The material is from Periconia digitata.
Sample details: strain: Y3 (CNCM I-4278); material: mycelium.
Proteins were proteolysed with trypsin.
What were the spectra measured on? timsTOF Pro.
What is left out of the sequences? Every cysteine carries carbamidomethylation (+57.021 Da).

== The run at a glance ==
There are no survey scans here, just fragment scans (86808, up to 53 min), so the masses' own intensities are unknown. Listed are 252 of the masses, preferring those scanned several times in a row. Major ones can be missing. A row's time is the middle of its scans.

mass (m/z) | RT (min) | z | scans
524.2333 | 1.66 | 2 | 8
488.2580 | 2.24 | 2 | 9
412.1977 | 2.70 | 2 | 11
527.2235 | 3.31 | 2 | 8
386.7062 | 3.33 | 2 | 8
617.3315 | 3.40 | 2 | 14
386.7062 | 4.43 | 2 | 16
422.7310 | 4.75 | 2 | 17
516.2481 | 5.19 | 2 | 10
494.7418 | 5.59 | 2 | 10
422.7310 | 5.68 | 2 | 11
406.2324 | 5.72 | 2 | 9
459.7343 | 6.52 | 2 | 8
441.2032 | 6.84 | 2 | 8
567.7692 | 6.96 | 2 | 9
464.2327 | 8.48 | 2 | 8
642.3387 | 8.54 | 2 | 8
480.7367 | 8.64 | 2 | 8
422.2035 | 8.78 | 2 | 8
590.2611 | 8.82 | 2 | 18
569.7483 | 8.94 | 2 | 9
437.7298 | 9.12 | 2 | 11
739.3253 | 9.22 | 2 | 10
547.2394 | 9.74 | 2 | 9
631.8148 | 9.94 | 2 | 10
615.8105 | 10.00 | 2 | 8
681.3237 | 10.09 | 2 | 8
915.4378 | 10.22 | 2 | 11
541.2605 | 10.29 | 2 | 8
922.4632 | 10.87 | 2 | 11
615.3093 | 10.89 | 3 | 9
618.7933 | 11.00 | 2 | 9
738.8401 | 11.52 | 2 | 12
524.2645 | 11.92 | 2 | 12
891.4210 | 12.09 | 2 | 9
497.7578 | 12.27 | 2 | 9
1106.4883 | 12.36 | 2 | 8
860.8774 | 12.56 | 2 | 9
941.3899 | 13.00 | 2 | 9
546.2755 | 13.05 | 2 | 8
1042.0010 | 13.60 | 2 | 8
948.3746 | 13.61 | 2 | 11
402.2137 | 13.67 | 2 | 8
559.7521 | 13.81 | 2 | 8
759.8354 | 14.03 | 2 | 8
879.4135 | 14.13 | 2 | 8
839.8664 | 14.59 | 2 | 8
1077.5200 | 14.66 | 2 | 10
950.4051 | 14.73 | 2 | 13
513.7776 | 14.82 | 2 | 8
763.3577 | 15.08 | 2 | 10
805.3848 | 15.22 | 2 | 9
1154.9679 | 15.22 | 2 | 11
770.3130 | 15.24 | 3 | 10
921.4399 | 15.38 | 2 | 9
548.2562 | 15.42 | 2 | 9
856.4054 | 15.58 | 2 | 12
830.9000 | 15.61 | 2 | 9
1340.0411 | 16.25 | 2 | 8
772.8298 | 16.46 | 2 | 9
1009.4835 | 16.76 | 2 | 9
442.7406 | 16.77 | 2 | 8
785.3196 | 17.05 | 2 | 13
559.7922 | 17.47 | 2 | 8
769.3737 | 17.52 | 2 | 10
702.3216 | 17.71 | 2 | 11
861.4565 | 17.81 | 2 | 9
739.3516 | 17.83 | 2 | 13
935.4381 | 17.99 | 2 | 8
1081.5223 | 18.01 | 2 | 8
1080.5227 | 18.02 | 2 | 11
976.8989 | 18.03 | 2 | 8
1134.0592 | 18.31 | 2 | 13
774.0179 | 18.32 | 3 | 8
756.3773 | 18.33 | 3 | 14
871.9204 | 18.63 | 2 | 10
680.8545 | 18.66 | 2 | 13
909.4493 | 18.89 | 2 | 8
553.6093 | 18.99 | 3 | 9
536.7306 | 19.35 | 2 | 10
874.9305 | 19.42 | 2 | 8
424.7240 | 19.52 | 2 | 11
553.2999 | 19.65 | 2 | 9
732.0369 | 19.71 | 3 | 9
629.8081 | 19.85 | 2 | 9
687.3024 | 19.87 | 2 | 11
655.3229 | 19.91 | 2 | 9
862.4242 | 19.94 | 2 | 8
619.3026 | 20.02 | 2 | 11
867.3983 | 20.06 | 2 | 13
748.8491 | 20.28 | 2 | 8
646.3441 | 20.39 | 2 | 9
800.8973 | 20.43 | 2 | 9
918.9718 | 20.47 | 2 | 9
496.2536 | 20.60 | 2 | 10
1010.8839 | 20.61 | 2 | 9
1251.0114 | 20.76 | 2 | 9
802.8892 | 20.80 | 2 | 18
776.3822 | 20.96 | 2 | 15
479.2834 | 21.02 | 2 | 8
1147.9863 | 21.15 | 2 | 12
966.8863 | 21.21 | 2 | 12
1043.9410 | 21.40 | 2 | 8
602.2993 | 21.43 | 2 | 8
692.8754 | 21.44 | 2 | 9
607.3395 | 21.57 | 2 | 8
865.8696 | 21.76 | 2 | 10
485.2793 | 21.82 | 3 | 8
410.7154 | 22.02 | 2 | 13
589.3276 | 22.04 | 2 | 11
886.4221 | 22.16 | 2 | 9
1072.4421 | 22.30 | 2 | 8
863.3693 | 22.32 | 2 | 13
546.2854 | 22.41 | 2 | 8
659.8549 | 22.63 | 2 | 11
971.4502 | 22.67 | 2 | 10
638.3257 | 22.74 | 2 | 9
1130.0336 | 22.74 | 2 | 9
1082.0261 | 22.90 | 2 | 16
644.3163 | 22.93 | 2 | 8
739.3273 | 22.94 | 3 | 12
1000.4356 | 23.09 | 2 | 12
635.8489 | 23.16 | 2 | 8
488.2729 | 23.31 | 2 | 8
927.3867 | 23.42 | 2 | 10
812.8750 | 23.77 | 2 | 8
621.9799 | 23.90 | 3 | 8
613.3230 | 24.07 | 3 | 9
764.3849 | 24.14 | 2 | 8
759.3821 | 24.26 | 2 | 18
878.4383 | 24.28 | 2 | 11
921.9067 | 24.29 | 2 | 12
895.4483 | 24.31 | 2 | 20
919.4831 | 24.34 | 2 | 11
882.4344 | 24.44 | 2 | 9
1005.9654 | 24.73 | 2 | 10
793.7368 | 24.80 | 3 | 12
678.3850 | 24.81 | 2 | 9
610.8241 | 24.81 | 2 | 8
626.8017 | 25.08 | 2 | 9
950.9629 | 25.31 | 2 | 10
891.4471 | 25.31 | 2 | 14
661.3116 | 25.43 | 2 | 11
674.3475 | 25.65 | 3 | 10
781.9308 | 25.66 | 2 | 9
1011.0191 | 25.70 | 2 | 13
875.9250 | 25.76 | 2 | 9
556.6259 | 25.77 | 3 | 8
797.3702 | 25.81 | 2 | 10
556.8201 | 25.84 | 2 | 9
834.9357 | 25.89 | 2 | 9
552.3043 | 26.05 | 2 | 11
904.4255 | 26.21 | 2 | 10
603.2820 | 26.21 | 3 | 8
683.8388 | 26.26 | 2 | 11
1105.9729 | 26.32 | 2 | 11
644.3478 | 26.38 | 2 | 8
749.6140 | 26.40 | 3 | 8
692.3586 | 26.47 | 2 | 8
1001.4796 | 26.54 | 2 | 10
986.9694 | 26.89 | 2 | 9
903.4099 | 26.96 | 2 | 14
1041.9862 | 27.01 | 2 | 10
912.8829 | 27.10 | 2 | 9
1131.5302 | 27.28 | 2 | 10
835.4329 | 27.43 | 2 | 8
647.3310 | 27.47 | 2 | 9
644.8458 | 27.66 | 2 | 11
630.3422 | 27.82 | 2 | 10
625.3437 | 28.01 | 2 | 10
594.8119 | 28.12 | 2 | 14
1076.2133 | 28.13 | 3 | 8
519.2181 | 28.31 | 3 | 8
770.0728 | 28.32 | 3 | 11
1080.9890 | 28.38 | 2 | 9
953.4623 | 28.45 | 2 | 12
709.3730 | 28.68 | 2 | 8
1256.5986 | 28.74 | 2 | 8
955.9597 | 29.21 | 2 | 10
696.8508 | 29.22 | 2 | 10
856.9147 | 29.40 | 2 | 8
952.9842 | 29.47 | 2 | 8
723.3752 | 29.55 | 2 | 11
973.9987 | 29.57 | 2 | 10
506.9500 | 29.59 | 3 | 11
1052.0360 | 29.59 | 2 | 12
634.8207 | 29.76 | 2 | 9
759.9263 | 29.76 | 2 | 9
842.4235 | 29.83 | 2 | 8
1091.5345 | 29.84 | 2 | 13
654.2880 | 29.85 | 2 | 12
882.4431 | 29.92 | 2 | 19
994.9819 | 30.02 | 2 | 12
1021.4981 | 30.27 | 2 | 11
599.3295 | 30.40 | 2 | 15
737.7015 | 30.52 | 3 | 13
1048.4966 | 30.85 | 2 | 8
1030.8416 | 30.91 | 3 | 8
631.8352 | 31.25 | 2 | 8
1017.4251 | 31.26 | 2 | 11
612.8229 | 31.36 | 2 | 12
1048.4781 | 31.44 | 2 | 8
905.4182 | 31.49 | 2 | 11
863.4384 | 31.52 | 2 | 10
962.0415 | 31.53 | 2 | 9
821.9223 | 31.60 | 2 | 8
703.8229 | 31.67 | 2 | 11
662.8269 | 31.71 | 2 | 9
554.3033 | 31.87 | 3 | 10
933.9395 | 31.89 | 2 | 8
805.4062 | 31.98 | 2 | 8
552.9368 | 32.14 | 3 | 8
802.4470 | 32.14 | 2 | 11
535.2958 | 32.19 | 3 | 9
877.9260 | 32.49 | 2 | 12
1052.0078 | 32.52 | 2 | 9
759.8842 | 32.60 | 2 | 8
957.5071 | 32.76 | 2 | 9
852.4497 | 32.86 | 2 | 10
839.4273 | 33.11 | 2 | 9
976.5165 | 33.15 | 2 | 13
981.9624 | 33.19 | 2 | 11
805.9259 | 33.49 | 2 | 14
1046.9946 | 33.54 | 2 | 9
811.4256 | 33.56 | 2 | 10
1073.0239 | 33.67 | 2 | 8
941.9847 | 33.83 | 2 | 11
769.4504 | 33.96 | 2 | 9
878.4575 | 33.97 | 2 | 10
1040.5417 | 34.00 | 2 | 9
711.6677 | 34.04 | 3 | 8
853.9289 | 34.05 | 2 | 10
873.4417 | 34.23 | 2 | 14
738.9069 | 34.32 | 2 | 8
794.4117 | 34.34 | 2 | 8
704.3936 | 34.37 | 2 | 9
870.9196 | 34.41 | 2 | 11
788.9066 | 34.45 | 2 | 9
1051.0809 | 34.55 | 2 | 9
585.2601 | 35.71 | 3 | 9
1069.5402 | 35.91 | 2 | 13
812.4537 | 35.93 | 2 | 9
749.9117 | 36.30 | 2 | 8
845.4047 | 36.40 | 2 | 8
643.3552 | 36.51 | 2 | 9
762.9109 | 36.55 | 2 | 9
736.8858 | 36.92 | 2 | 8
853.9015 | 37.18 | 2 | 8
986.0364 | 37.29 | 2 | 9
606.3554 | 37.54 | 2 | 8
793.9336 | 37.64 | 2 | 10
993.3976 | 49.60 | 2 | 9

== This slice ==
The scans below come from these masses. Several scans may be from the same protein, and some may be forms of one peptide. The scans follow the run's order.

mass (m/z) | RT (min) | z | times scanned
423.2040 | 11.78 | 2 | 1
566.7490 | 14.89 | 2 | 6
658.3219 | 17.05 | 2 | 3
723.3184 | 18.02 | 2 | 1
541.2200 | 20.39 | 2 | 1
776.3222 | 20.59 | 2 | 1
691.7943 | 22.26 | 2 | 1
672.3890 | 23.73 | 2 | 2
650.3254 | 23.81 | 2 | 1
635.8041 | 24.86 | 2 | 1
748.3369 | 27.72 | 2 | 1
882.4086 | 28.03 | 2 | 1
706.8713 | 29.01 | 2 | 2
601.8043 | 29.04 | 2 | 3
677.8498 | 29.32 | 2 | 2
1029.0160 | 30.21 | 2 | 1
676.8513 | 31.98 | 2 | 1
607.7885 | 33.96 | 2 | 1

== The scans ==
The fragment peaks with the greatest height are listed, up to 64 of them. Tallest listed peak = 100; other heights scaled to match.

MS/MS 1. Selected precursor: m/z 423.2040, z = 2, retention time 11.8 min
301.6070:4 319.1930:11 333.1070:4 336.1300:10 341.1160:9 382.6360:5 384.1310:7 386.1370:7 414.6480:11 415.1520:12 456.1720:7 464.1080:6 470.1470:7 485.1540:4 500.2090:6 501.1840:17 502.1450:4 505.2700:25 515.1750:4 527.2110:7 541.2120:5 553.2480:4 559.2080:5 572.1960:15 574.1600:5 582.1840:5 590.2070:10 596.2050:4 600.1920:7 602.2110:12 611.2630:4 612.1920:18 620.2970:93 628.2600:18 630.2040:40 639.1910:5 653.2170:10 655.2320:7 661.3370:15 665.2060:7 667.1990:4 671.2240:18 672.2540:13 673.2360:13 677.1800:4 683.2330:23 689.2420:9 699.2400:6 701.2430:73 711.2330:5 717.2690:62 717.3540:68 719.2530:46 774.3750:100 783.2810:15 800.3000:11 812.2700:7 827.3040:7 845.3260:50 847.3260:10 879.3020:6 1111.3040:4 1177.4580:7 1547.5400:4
Sequence: AGPDWTAK
Probability: 99%
Ion assignments: y3 319.1930, y4 505.2700, y5 620.2970, y6 717.3540, y7 774.3750, b5 527.2110, b6 628.2600, internal PDWT 500.2090

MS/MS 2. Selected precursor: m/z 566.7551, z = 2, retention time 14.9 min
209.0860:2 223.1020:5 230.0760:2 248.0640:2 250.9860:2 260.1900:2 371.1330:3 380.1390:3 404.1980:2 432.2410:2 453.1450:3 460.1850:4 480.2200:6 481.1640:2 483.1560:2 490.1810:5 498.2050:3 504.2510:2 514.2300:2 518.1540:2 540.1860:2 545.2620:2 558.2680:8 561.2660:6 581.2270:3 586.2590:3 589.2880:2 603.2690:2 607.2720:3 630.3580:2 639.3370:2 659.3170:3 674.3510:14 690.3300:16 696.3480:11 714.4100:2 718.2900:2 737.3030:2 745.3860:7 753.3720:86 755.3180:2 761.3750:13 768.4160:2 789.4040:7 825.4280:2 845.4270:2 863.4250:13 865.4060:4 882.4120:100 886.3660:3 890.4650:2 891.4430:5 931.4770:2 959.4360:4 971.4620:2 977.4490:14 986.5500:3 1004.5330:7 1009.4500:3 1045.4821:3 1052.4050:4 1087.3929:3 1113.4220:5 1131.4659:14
Sequence: SYEGGYTLDK
Probability: 99%
Ion assignments: y5 639.3370, y6 696.3480, y7 753.3720, y8 882.4120, y9 1045.4821, b3 380.1390, y8-NH3 865.4060, y9-H2O++ 514.2300, a2 223.1020

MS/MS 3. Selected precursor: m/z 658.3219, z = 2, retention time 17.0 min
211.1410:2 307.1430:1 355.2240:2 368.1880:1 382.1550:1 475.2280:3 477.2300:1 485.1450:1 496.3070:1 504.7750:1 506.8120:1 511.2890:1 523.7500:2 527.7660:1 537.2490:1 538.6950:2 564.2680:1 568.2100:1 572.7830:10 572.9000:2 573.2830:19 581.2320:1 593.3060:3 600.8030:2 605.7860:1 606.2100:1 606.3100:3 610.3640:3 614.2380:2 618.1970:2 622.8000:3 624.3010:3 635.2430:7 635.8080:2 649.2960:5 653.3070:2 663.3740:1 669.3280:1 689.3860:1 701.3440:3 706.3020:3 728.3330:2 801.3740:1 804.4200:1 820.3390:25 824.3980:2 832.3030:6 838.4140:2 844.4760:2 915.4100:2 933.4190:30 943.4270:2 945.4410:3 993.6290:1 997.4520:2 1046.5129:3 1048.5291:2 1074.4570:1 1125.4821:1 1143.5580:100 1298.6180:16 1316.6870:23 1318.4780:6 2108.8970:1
Sequence: ATPIINACPACK
Probability: 99%
Ion assignments: y2 307.1430, y4 475.2280, y6 706.3020, y7 820.3390, y8 933.4190, y9 1046.5129, y9++ 523.7500, y10 1143.5580, y11++ 622.8000, b5 496.3070, b6 610.3640, b7-H2O 663.3740, b8-NH3 824.3980, internal PI 211.1410

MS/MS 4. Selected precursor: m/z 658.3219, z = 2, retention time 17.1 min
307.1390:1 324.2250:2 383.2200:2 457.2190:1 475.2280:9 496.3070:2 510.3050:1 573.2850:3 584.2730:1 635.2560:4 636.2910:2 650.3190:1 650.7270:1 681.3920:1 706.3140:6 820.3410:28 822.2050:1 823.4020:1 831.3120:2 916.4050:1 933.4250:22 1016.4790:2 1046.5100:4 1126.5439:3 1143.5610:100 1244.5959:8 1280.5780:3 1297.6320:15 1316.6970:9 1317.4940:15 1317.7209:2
Same precursor as scan 3 and at about the same time. The peaks in common include that scan's b5, y2, y4, y6, y7, y8, y9 and y10.
Sequence: ATPIINACPACK
Probability: 99%
Ion assignments: y2 307.1390, y4 475.2280, y5 635.2560, y6 706.3140, y7 820.3410, y8 933.4250, y9 1046.5100, y10 1143.5610, y11 1244.5959, b5 496.3070, b7 681.3920, y4-H2O 457.2190, y8-NH3 916.4050, y10-NH3 1126.5439, b8-H2O 823.4020, internal PII 324.2250

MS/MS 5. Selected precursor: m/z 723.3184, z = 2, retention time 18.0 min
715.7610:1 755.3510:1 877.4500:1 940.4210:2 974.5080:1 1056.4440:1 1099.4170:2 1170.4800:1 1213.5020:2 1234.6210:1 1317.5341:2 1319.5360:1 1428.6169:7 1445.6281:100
Sequence: KFDDADYDELSK
Probability: 90%
Ion assignments: y8 940.4210, y10 1170.4800, y11 1317.5341, b9 1099.4170

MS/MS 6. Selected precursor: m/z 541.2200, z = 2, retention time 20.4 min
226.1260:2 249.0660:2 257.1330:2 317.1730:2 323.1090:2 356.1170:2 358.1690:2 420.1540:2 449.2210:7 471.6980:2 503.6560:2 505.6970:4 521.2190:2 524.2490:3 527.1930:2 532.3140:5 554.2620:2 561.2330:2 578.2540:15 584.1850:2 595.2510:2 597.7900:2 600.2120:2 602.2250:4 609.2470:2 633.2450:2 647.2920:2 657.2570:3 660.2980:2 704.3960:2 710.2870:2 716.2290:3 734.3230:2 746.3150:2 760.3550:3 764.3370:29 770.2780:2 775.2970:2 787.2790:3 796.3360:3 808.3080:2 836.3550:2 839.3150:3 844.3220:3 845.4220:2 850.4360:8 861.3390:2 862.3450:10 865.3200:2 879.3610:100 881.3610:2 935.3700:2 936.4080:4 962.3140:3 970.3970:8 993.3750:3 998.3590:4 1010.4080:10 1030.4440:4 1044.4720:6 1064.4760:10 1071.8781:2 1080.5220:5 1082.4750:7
Sequence: AMDWENGMK
Probability: 99%
Ion assignments: y4 449.2210, y5 578.2540, y6 764.3370, y7 879.3610, y8 1010.4080, b5 633.2450, y5-NH3 561.2330, y6-H2O 746.3150, y7-H2O 861.3390, y7-NH3 862.3450, y8-NH3 993.3750, b7-NH3 787.2790

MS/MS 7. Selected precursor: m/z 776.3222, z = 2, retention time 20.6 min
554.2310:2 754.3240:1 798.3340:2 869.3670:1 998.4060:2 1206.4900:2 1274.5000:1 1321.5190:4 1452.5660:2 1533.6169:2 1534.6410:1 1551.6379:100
Sequence: VMDAHEAFEEDMK
Probability: 90%
Ion assignments: y6 798.3340, y7 869.3670, y8 998.4060, y10 1206.4900, y11 1321.5190, y12 1452.5660, b5 554.2310, b7 754.3240, b11 1274.5000, precursor 1551.6379

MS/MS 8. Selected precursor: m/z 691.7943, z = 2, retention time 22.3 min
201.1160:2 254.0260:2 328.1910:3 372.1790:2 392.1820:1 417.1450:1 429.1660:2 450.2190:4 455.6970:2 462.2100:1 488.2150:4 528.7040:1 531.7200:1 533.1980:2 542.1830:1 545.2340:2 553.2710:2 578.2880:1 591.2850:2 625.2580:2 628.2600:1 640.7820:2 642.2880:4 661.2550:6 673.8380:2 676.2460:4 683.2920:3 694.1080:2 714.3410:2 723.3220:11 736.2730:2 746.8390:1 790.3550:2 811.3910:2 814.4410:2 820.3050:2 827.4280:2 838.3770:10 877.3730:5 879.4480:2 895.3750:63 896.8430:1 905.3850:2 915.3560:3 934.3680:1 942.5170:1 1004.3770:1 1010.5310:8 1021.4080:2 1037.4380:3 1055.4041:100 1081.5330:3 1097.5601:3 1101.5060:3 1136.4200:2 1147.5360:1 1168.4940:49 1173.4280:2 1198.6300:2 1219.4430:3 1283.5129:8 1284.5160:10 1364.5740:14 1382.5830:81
Sequence: VDICGDSWSDTK
Probability: 99%
Ion assignments: y4 450.2190, y6 723.3220, y8 895.3750, y9 1055.4041, y10 1168.4940, y11 1283.5129, b3 328.1910, b4 488.2150, b5 545.2340, y8-H2O 877.3730, b8-H2O 915.3560, precursor-NH3++ 683.2920, precursor 1382.5830, y11 isotope 1284.5160

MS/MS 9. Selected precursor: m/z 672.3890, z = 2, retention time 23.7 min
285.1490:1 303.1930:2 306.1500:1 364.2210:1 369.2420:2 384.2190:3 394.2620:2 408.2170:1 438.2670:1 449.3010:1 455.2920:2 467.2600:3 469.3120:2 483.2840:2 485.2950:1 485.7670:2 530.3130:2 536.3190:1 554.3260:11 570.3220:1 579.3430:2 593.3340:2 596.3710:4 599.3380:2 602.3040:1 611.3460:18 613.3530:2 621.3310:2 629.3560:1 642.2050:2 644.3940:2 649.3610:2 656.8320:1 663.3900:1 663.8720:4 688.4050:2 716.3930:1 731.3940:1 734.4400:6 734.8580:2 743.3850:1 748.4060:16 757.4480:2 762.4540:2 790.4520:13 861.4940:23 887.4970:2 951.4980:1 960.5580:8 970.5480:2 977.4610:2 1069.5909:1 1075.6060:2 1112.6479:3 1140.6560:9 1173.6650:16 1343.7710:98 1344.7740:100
Sequence: GLNVVLHGPPGVGK
Probability: 99%
Ion assignments: y6 554.3260, y7 611.3460, y8 748.4060, y9 861.4940, y10 960.5580, y11++ 530.3130, y12 1173.6650, b3 285.1490, b4 384.2190, b5 483.2840, b6 596.3710, b8 790.4520, b9 887.4970, b12 1140.6560, b13++ 599.3380, b6-NH3 579.3430, b7-NH3 716.3930, a5 455.2920, a8 762.4540, a12 1112.6479, precursor-H2O++ 663.3900, precursor-NH3++ 663.8720, precursor 1343.7710, precursor isotope 1344.7740

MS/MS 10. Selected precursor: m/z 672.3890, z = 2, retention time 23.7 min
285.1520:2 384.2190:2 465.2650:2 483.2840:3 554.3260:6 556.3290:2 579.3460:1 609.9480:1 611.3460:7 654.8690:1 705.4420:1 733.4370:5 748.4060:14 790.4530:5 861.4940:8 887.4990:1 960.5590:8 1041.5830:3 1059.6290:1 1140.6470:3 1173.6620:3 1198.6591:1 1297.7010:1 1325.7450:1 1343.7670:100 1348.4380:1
The same precursor as scan 9 and at about the same time. The peaks in common include that scan's b9, b12, y6, y7, y8, y9, y10 and y12.
Sequence: GLNVVLHGPPGVGK
Probability: 99%
Ion assignments: y6 554.3260, y7 611.3460, y8 748.4060, y9 861.4940, y10 960.5590, y11 1059.6290, y12 1173.6620, b3 285.1520, b4 384.2190, b5 483.2840, b7 733.4370, b8 790.4530, b9 887.4990, b11 1041.5830, b12 1140.6470, b6-NH3 579.3460, a7 705.4420, precursor 1343.7670

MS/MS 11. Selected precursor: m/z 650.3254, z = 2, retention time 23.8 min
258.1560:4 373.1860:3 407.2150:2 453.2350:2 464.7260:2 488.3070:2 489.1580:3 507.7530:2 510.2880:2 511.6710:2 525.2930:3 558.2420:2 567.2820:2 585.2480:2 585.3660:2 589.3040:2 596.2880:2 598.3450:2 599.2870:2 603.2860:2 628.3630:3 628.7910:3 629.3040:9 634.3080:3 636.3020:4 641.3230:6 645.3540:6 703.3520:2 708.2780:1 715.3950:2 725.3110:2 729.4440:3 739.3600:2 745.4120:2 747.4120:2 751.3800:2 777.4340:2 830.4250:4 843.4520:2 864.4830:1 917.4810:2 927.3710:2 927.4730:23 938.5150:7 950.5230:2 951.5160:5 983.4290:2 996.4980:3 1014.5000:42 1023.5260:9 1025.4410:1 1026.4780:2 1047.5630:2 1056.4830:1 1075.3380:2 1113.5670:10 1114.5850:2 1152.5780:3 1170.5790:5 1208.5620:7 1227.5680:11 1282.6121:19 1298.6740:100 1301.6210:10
Sequence: WVSPDSPAALEK
Probability: 99%
Ion assignments: y6 628.3630, y7 715.3950, y8 830.4250, y9 927.4730, y10 1014.5000, y10++ 507.7530, y11 1113.5670, b3 373.1860, y10-H2O 996.4980, a2 258.1560, precursor-H2O++ 641.3230

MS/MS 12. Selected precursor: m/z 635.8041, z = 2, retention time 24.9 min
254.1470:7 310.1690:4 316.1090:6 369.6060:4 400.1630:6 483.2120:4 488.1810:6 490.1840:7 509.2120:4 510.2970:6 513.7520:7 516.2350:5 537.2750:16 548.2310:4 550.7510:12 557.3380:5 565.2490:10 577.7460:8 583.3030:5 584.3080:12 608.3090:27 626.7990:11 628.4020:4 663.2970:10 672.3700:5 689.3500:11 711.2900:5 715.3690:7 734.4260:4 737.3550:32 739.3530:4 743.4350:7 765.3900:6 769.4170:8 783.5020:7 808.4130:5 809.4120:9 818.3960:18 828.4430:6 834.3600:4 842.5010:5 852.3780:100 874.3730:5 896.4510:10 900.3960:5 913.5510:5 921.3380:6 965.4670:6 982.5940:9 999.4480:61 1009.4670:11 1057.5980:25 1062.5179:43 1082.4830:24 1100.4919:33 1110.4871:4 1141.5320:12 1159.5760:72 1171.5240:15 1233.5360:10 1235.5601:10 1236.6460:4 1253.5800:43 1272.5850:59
Sequence: VATFDEAFQSR
Probability: 99%
Ion assignments: y4 537.2750, y5 608.3090, y6 737.3550, y7 852.3780, y8 999.4480, y9 1100.4919, y9++ 550.7510, y10 1171.5240, b6 663.2970, b9 1009.4670, y7-H2O 834.3600, y9-H2O 1082.4830, b3-H2O 254.1470, b5-H2O 516.2350, precursor-H2O++ 626.7990

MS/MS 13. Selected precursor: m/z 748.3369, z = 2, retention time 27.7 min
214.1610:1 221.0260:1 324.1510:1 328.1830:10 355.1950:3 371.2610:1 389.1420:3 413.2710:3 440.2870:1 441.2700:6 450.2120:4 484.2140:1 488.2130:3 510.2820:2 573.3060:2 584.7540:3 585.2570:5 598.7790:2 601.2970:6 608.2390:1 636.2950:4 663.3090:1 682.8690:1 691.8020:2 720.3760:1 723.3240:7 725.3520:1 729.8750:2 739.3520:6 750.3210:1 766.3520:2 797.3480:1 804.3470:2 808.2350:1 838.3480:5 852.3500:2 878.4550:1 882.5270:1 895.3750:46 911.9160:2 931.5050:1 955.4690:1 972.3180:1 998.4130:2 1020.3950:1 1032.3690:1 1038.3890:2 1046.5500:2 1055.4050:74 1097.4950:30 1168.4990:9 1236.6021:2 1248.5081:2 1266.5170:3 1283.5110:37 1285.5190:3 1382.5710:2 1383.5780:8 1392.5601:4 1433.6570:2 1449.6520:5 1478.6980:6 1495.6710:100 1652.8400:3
Compared with scan 8, this peptide measures about 113.09 Da heavier. The peaks in common include scan 8's y4, y6, y8, y9, y10 and y11. Moved by the same mass: that scan's b3 to 441.2700 (b4 here), b4 to 601.2970 (b5 here).
Sequence: LVDICGDSWSDTK
Probability: 99%
Ion assignments: y4 450.2120, y5 636.2950, y6 723.3240, y7 838.3480, y8 895.3750, y9 1055.4050, y10 1168.4990, y10++ 584.7540, y11 1283.5110, y12 1382.5710, y12++ 691.8020, b3 328.1830, b4 441.2700, b5 601.2970, b11 1248.5081, y9-NH3 1038.3890, a4 413.2710, a5 573.3060, precursor 1495.6710, internal DSW 389.1420, internal VDIC 488.2130

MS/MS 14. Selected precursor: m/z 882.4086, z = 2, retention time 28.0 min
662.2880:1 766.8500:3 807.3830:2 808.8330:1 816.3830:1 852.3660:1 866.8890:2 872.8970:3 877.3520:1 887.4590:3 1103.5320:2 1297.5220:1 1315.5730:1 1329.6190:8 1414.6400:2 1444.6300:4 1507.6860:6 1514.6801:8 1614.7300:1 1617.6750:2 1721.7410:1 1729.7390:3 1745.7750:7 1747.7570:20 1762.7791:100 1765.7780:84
Sequence: GYVDPESEGGLEQDLR
Probability: 90%
Ion assignments: y8 887.4590, y10 1103.5320, y12 1329.6190, y13 1444.6300, b8 877.3520

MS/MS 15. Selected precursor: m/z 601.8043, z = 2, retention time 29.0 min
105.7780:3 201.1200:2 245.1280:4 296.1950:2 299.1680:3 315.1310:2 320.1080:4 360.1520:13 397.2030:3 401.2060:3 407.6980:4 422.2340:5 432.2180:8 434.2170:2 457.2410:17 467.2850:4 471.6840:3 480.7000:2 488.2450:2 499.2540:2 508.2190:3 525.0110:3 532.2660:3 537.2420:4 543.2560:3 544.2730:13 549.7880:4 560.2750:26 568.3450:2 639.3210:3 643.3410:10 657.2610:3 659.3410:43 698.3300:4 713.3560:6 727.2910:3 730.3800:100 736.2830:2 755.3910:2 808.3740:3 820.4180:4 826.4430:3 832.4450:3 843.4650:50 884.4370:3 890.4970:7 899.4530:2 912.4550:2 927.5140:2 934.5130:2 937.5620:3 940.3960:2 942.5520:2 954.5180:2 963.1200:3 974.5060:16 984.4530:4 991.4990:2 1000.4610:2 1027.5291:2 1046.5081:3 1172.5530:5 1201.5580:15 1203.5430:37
Sequence: DLMLAVQGEAR
Probability: 99%
Ion assignments: y4 432.2180, y5 560.2750, y6 659.3410, y7 730.3800, y8 843.4650, y8++ 422.2340, y9 974.5060, b3 360.1520, b5 544.2730, b6 643.3410, y5-NH3 543.2560, y7-NH3 713.3560, y8-NH3 826.4430, a2 201.1200, internal LM 245.1280, internal AVQ 299.1680

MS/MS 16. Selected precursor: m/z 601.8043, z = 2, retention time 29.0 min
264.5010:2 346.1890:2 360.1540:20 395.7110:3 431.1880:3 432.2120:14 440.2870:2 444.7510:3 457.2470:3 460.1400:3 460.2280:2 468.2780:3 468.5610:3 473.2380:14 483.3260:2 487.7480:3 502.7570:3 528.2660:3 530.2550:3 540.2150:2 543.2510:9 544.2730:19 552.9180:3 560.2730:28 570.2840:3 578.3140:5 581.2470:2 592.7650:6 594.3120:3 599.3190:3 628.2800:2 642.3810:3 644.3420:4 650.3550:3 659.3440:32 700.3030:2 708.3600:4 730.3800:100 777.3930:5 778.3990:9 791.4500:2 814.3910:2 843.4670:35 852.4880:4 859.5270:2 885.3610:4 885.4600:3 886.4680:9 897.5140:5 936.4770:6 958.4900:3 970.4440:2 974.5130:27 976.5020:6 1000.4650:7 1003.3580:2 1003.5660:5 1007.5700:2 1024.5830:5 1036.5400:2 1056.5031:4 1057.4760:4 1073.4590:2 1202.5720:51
The same precursor as scan 15 and at about the same time. The peaks in common include scan 15's b3, b5, y4, y5, y6, y7, y8 and y9.
Sequence: DLMLAVQGEAR
Probability: 99%
Ion assignments: y4 432.2120, y5 560.2730, y6 659.3440, y7 730.3800, y8 843.4670, y9 974.5130, y9++ 487.7480, b3 360.1540, b4 473.2380, b5 544.2730, y5-NH3 543.2510

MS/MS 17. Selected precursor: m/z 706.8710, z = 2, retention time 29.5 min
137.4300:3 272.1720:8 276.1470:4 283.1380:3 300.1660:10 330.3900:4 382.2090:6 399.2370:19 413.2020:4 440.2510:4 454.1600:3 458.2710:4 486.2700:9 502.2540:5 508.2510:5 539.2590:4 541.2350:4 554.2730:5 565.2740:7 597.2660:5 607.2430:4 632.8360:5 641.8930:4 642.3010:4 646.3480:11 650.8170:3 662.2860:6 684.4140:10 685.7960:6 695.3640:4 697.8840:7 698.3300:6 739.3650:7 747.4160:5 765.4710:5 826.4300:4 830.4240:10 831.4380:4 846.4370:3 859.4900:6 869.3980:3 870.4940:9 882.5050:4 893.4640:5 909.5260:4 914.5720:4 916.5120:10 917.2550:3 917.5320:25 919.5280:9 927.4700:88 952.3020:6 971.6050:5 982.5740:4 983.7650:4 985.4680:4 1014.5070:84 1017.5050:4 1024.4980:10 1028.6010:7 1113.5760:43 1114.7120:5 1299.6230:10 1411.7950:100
Relative to scan 11, the neutral mass is about 113.09 Da heavier. Recurring here: that scan's y8, y9, y10 and y11. Moved by the same mass: scan 11's b3 to 486.2700 (b4 here).
Sequence: LWVSPDSPAALEK
Probability: 90%
Ion assignments: y8 830.4240, y9 927.4700, y10 1014.5070, y11 1113.5760, b2 300.1660, b3 399.2370, b4 486.2700, b10 1024.4980, a2 272.1720, a4 458.2710

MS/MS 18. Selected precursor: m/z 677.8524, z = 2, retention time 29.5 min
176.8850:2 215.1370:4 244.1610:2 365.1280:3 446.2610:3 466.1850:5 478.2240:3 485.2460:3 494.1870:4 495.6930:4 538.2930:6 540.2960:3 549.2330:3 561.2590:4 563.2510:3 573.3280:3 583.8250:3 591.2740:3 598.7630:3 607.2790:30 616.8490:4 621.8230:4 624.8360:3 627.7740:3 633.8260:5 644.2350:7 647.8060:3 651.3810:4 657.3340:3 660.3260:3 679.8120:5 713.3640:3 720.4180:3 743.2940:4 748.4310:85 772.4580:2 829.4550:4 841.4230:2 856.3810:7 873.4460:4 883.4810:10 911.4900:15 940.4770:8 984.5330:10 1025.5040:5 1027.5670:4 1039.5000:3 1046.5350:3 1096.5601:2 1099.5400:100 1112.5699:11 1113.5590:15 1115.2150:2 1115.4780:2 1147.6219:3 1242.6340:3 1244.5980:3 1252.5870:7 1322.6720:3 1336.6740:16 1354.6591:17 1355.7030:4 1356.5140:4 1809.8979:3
Sequence: IESNYPLSYIR
Probability: 98%
Ion assignments: y4 538.2930, y5 651.3810, y6 748.4310, y7 911.4900, y9 1112.5699, b5 607.2790, a2 215.1370, internal ESNY 494.1870

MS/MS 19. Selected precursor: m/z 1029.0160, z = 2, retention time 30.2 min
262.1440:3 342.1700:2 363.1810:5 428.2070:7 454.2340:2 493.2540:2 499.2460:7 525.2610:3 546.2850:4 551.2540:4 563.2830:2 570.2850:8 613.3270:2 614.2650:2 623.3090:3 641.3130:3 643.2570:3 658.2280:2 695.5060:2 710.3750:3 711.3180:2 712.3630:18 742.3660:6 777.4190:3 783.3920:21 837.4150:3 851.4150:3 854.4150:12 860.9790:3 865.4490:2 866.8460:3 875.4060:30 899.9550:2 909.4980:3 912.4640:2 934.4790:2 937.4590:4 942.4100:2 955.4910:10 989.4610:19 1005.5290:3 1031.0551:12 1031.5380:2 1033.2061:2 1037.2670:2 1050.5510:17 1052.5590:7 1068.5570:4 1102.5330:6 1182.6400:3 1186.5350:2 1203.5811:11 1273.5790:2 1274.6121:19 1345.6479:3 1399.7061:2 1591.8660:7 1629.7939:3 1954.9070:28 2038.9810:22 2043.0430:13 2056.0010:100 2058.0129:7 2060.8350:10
Sequence: DQLAAAAAAATLNPQTDATDK
Probability: 90%
Ion assignments: y2 262.1440, y3 363.1810, y8 875.4060, y9 989.4610, y10 1102.5330, y11 1203.5811, y12 1274.6121, y13 1345.6479, y17 1629.7939, b4 428.2070, b5 499.2460, b6 570.2850, b7 641.3130, b8 712.3630, b9 783.3920, b10 854.4150, b11 955.4910, b12 1068.5570, y11-NH3 1186.5350, b7-H2O 623.3090, b10-NH3 837.4150, b11-H2O 937.4590, b12-H2O 1050.5510, a7 613.3270

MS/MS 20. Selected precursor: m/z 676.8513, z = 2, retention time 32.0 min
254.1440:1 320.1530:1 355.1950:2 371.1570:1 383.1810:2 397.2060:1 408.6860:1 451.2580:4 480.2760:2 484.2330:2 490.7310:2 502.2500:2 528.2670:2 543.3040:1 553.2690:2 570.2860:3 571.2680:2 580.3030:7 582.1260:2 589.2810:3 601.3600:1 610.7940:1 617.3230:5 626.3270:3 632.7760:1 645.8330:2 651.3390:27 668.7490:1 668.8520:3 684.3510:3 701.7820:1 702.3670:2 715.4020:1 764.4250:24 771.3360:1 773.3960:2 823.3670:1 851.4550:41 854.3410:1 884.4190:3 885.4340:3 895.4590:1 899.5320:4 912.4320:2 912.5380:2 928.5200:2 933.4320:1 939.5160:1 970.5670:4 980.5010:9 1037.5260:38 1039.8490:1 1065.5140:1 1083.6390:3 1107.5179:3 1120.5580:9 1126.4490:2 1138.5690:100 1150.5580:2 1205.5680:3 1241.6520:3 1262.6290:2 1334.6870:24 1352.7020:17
Sequence: TLTGESIAEYLR
Probability: 99%
Ion assignments: y3 451.2580, y4 580.3030, y5 651.3390, y6 764.4250, y7 851.4550, y8 980.5010, y9 1037.5260, y10 1138.5690, y11++ 626.3270, b5 502.2500, b6 589.2810, b7 702.3670, b8 773.3960, b10 1065.5140, y10-H2O 1120.5580, y11-H2O++ 617.3230, b4-H2O 355.1950, b5-H2O 484.2330, b6-H2O 571.2680, b7-H2O 684.3510, b9-H2O 884.4190, precursor 1352.7020

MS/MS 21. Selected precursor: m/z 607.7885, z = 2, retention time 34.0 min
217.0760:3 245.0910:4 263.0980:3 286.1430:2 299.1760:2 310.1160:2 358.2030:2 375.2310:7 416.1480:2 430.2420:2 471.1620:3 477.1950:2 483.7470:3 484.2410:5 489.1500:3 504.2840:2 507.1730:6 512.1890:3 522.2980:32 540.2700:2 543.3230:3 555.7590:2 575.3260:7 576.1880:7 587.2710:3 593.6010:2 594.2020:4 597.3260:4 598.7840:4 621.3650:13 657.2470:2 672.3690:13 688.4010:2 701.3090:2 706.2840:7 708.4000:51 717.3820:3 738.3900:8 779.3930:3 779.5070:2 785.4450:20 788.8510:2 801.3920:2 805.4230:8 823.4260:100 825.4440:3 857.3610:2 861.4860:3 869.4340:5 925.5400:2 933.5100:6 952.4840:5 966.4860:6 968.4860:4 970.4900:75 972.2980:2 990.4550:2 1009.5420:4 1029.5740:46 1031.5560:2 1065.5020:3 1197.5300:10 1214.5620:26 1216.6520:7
Sequence: DEFDSVFTVR
Probability: 99%
Ion assignments: y3 375.2310, y4 522.2980, y5 621.3650, y6 708.4000, y7 823.4260, y8 970.4900, b4 507.1730, b5 594.2020, y3-NH3 358.2030, y4-H2O 504.2840, y7-H2O 805.4230, y8-H2O 952.4840, b4-H2O 489.1500, b5-H2O 576.1880, a2 217.0760, precursor-H2O++ 598.7840, precursor 1214.5620

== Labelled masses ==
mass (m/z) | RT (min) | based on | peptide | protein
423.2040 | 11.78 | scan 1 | AGPDWTAK | SSD domain-containing protein (A0A9W4XNZ5)
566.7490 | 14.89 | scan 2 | SYEGGYTLDK | SSD domain-containing protein (A0A9W4XNZ5)
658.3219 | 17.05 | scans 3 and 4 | ATPIINACPACK | SSD domain-containing protein (A0A9W4XNZ5)
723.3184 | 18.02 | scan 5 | KFDDADYDELSK | AAA+ ATPase domain-containing protein (A0A9W4UF31)
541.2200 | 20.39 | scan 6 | AMDWENGMK | SSD domain-containing protein (A0A9W4XNZ5)
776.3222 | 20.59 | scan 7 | VMDAHEAFEEDMK | AAA+ ATPase domain-containing protein (A0A9W4UF31)
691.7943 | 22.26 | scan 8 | VDICGDSWSDTK | SSD domain-containing protein (A0A9W4XNZ5)
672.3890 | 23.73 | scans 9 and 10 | GLNVVLHGPPGVGK | AAA+ ATPase domain-containing protein (A0A9W4UF31)
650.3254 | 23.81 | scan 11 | WVSPDSPAALEK | SSD domain-containing protein (A0A9W4XNZ5)
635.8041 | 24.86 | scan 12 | VATFDEAFQSR | AAA+ ATPase domain-containing protein (A0A9W4UF31)
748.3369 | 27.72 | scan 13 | LVDICGDSWSDTK | SSD domain-containing protein (A0A9W4XNZ5)
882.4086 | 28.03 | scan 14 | GYVDPESEGGLEQDLR | SSD domain-containing protein (A0A9W4XNZ5)
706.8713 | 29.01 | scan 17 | LWVSPDSPAALEK | SSD domain-containing protein (A0A9W4XNZ5)
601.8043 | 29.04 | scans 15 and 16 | DLMLAVQGEAR | SSD domain-containing protein (A0A9W4XNZ5)
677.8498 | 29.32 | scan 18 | IESNYPLSYIR | AAA+ ATPase domain-containing protein (A0A9W4UF31)
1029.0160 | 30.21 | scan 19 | DQLAAAAAAATLNPQTDATDK | AAA+ ATPase domain-containing protein (A0A9W4UF31)
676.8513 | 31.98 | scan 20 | TLTGESIAEYLR | AAA+ ATPase domain-containing protein (A0A9W4UF31)
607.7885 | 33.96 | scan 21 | DEFDSVFTVR | AAA+ ATPase domain-containing protein (A0A9W4UF31)

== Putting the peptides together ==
- Scans 1, 2, 3, 4, 6, 8, 11, 13, 14, 15, 16 and 17: 10 peptides of SSD domain-containing protein (PDIGIT_LOCUS5064, A0A9W4XNZ5). These scans cover residues 35-42, 83-95, 113-124, 398-410, 457-466, 557-576 and 1249-1264 of its 1283 residues.
- Scans 5, 7, 9, 10, 12, 18, 19, 20 and 21: 8 peptides of AAA+ ATPase domain-containing protein (PDIGIT_LOCUS7208, A0A9W4UF31). These scans cover residues 301-321, 363-372, 634-644, 821-846, 926-936, 1003-1014 and 1048-1060 of its 1073 residues.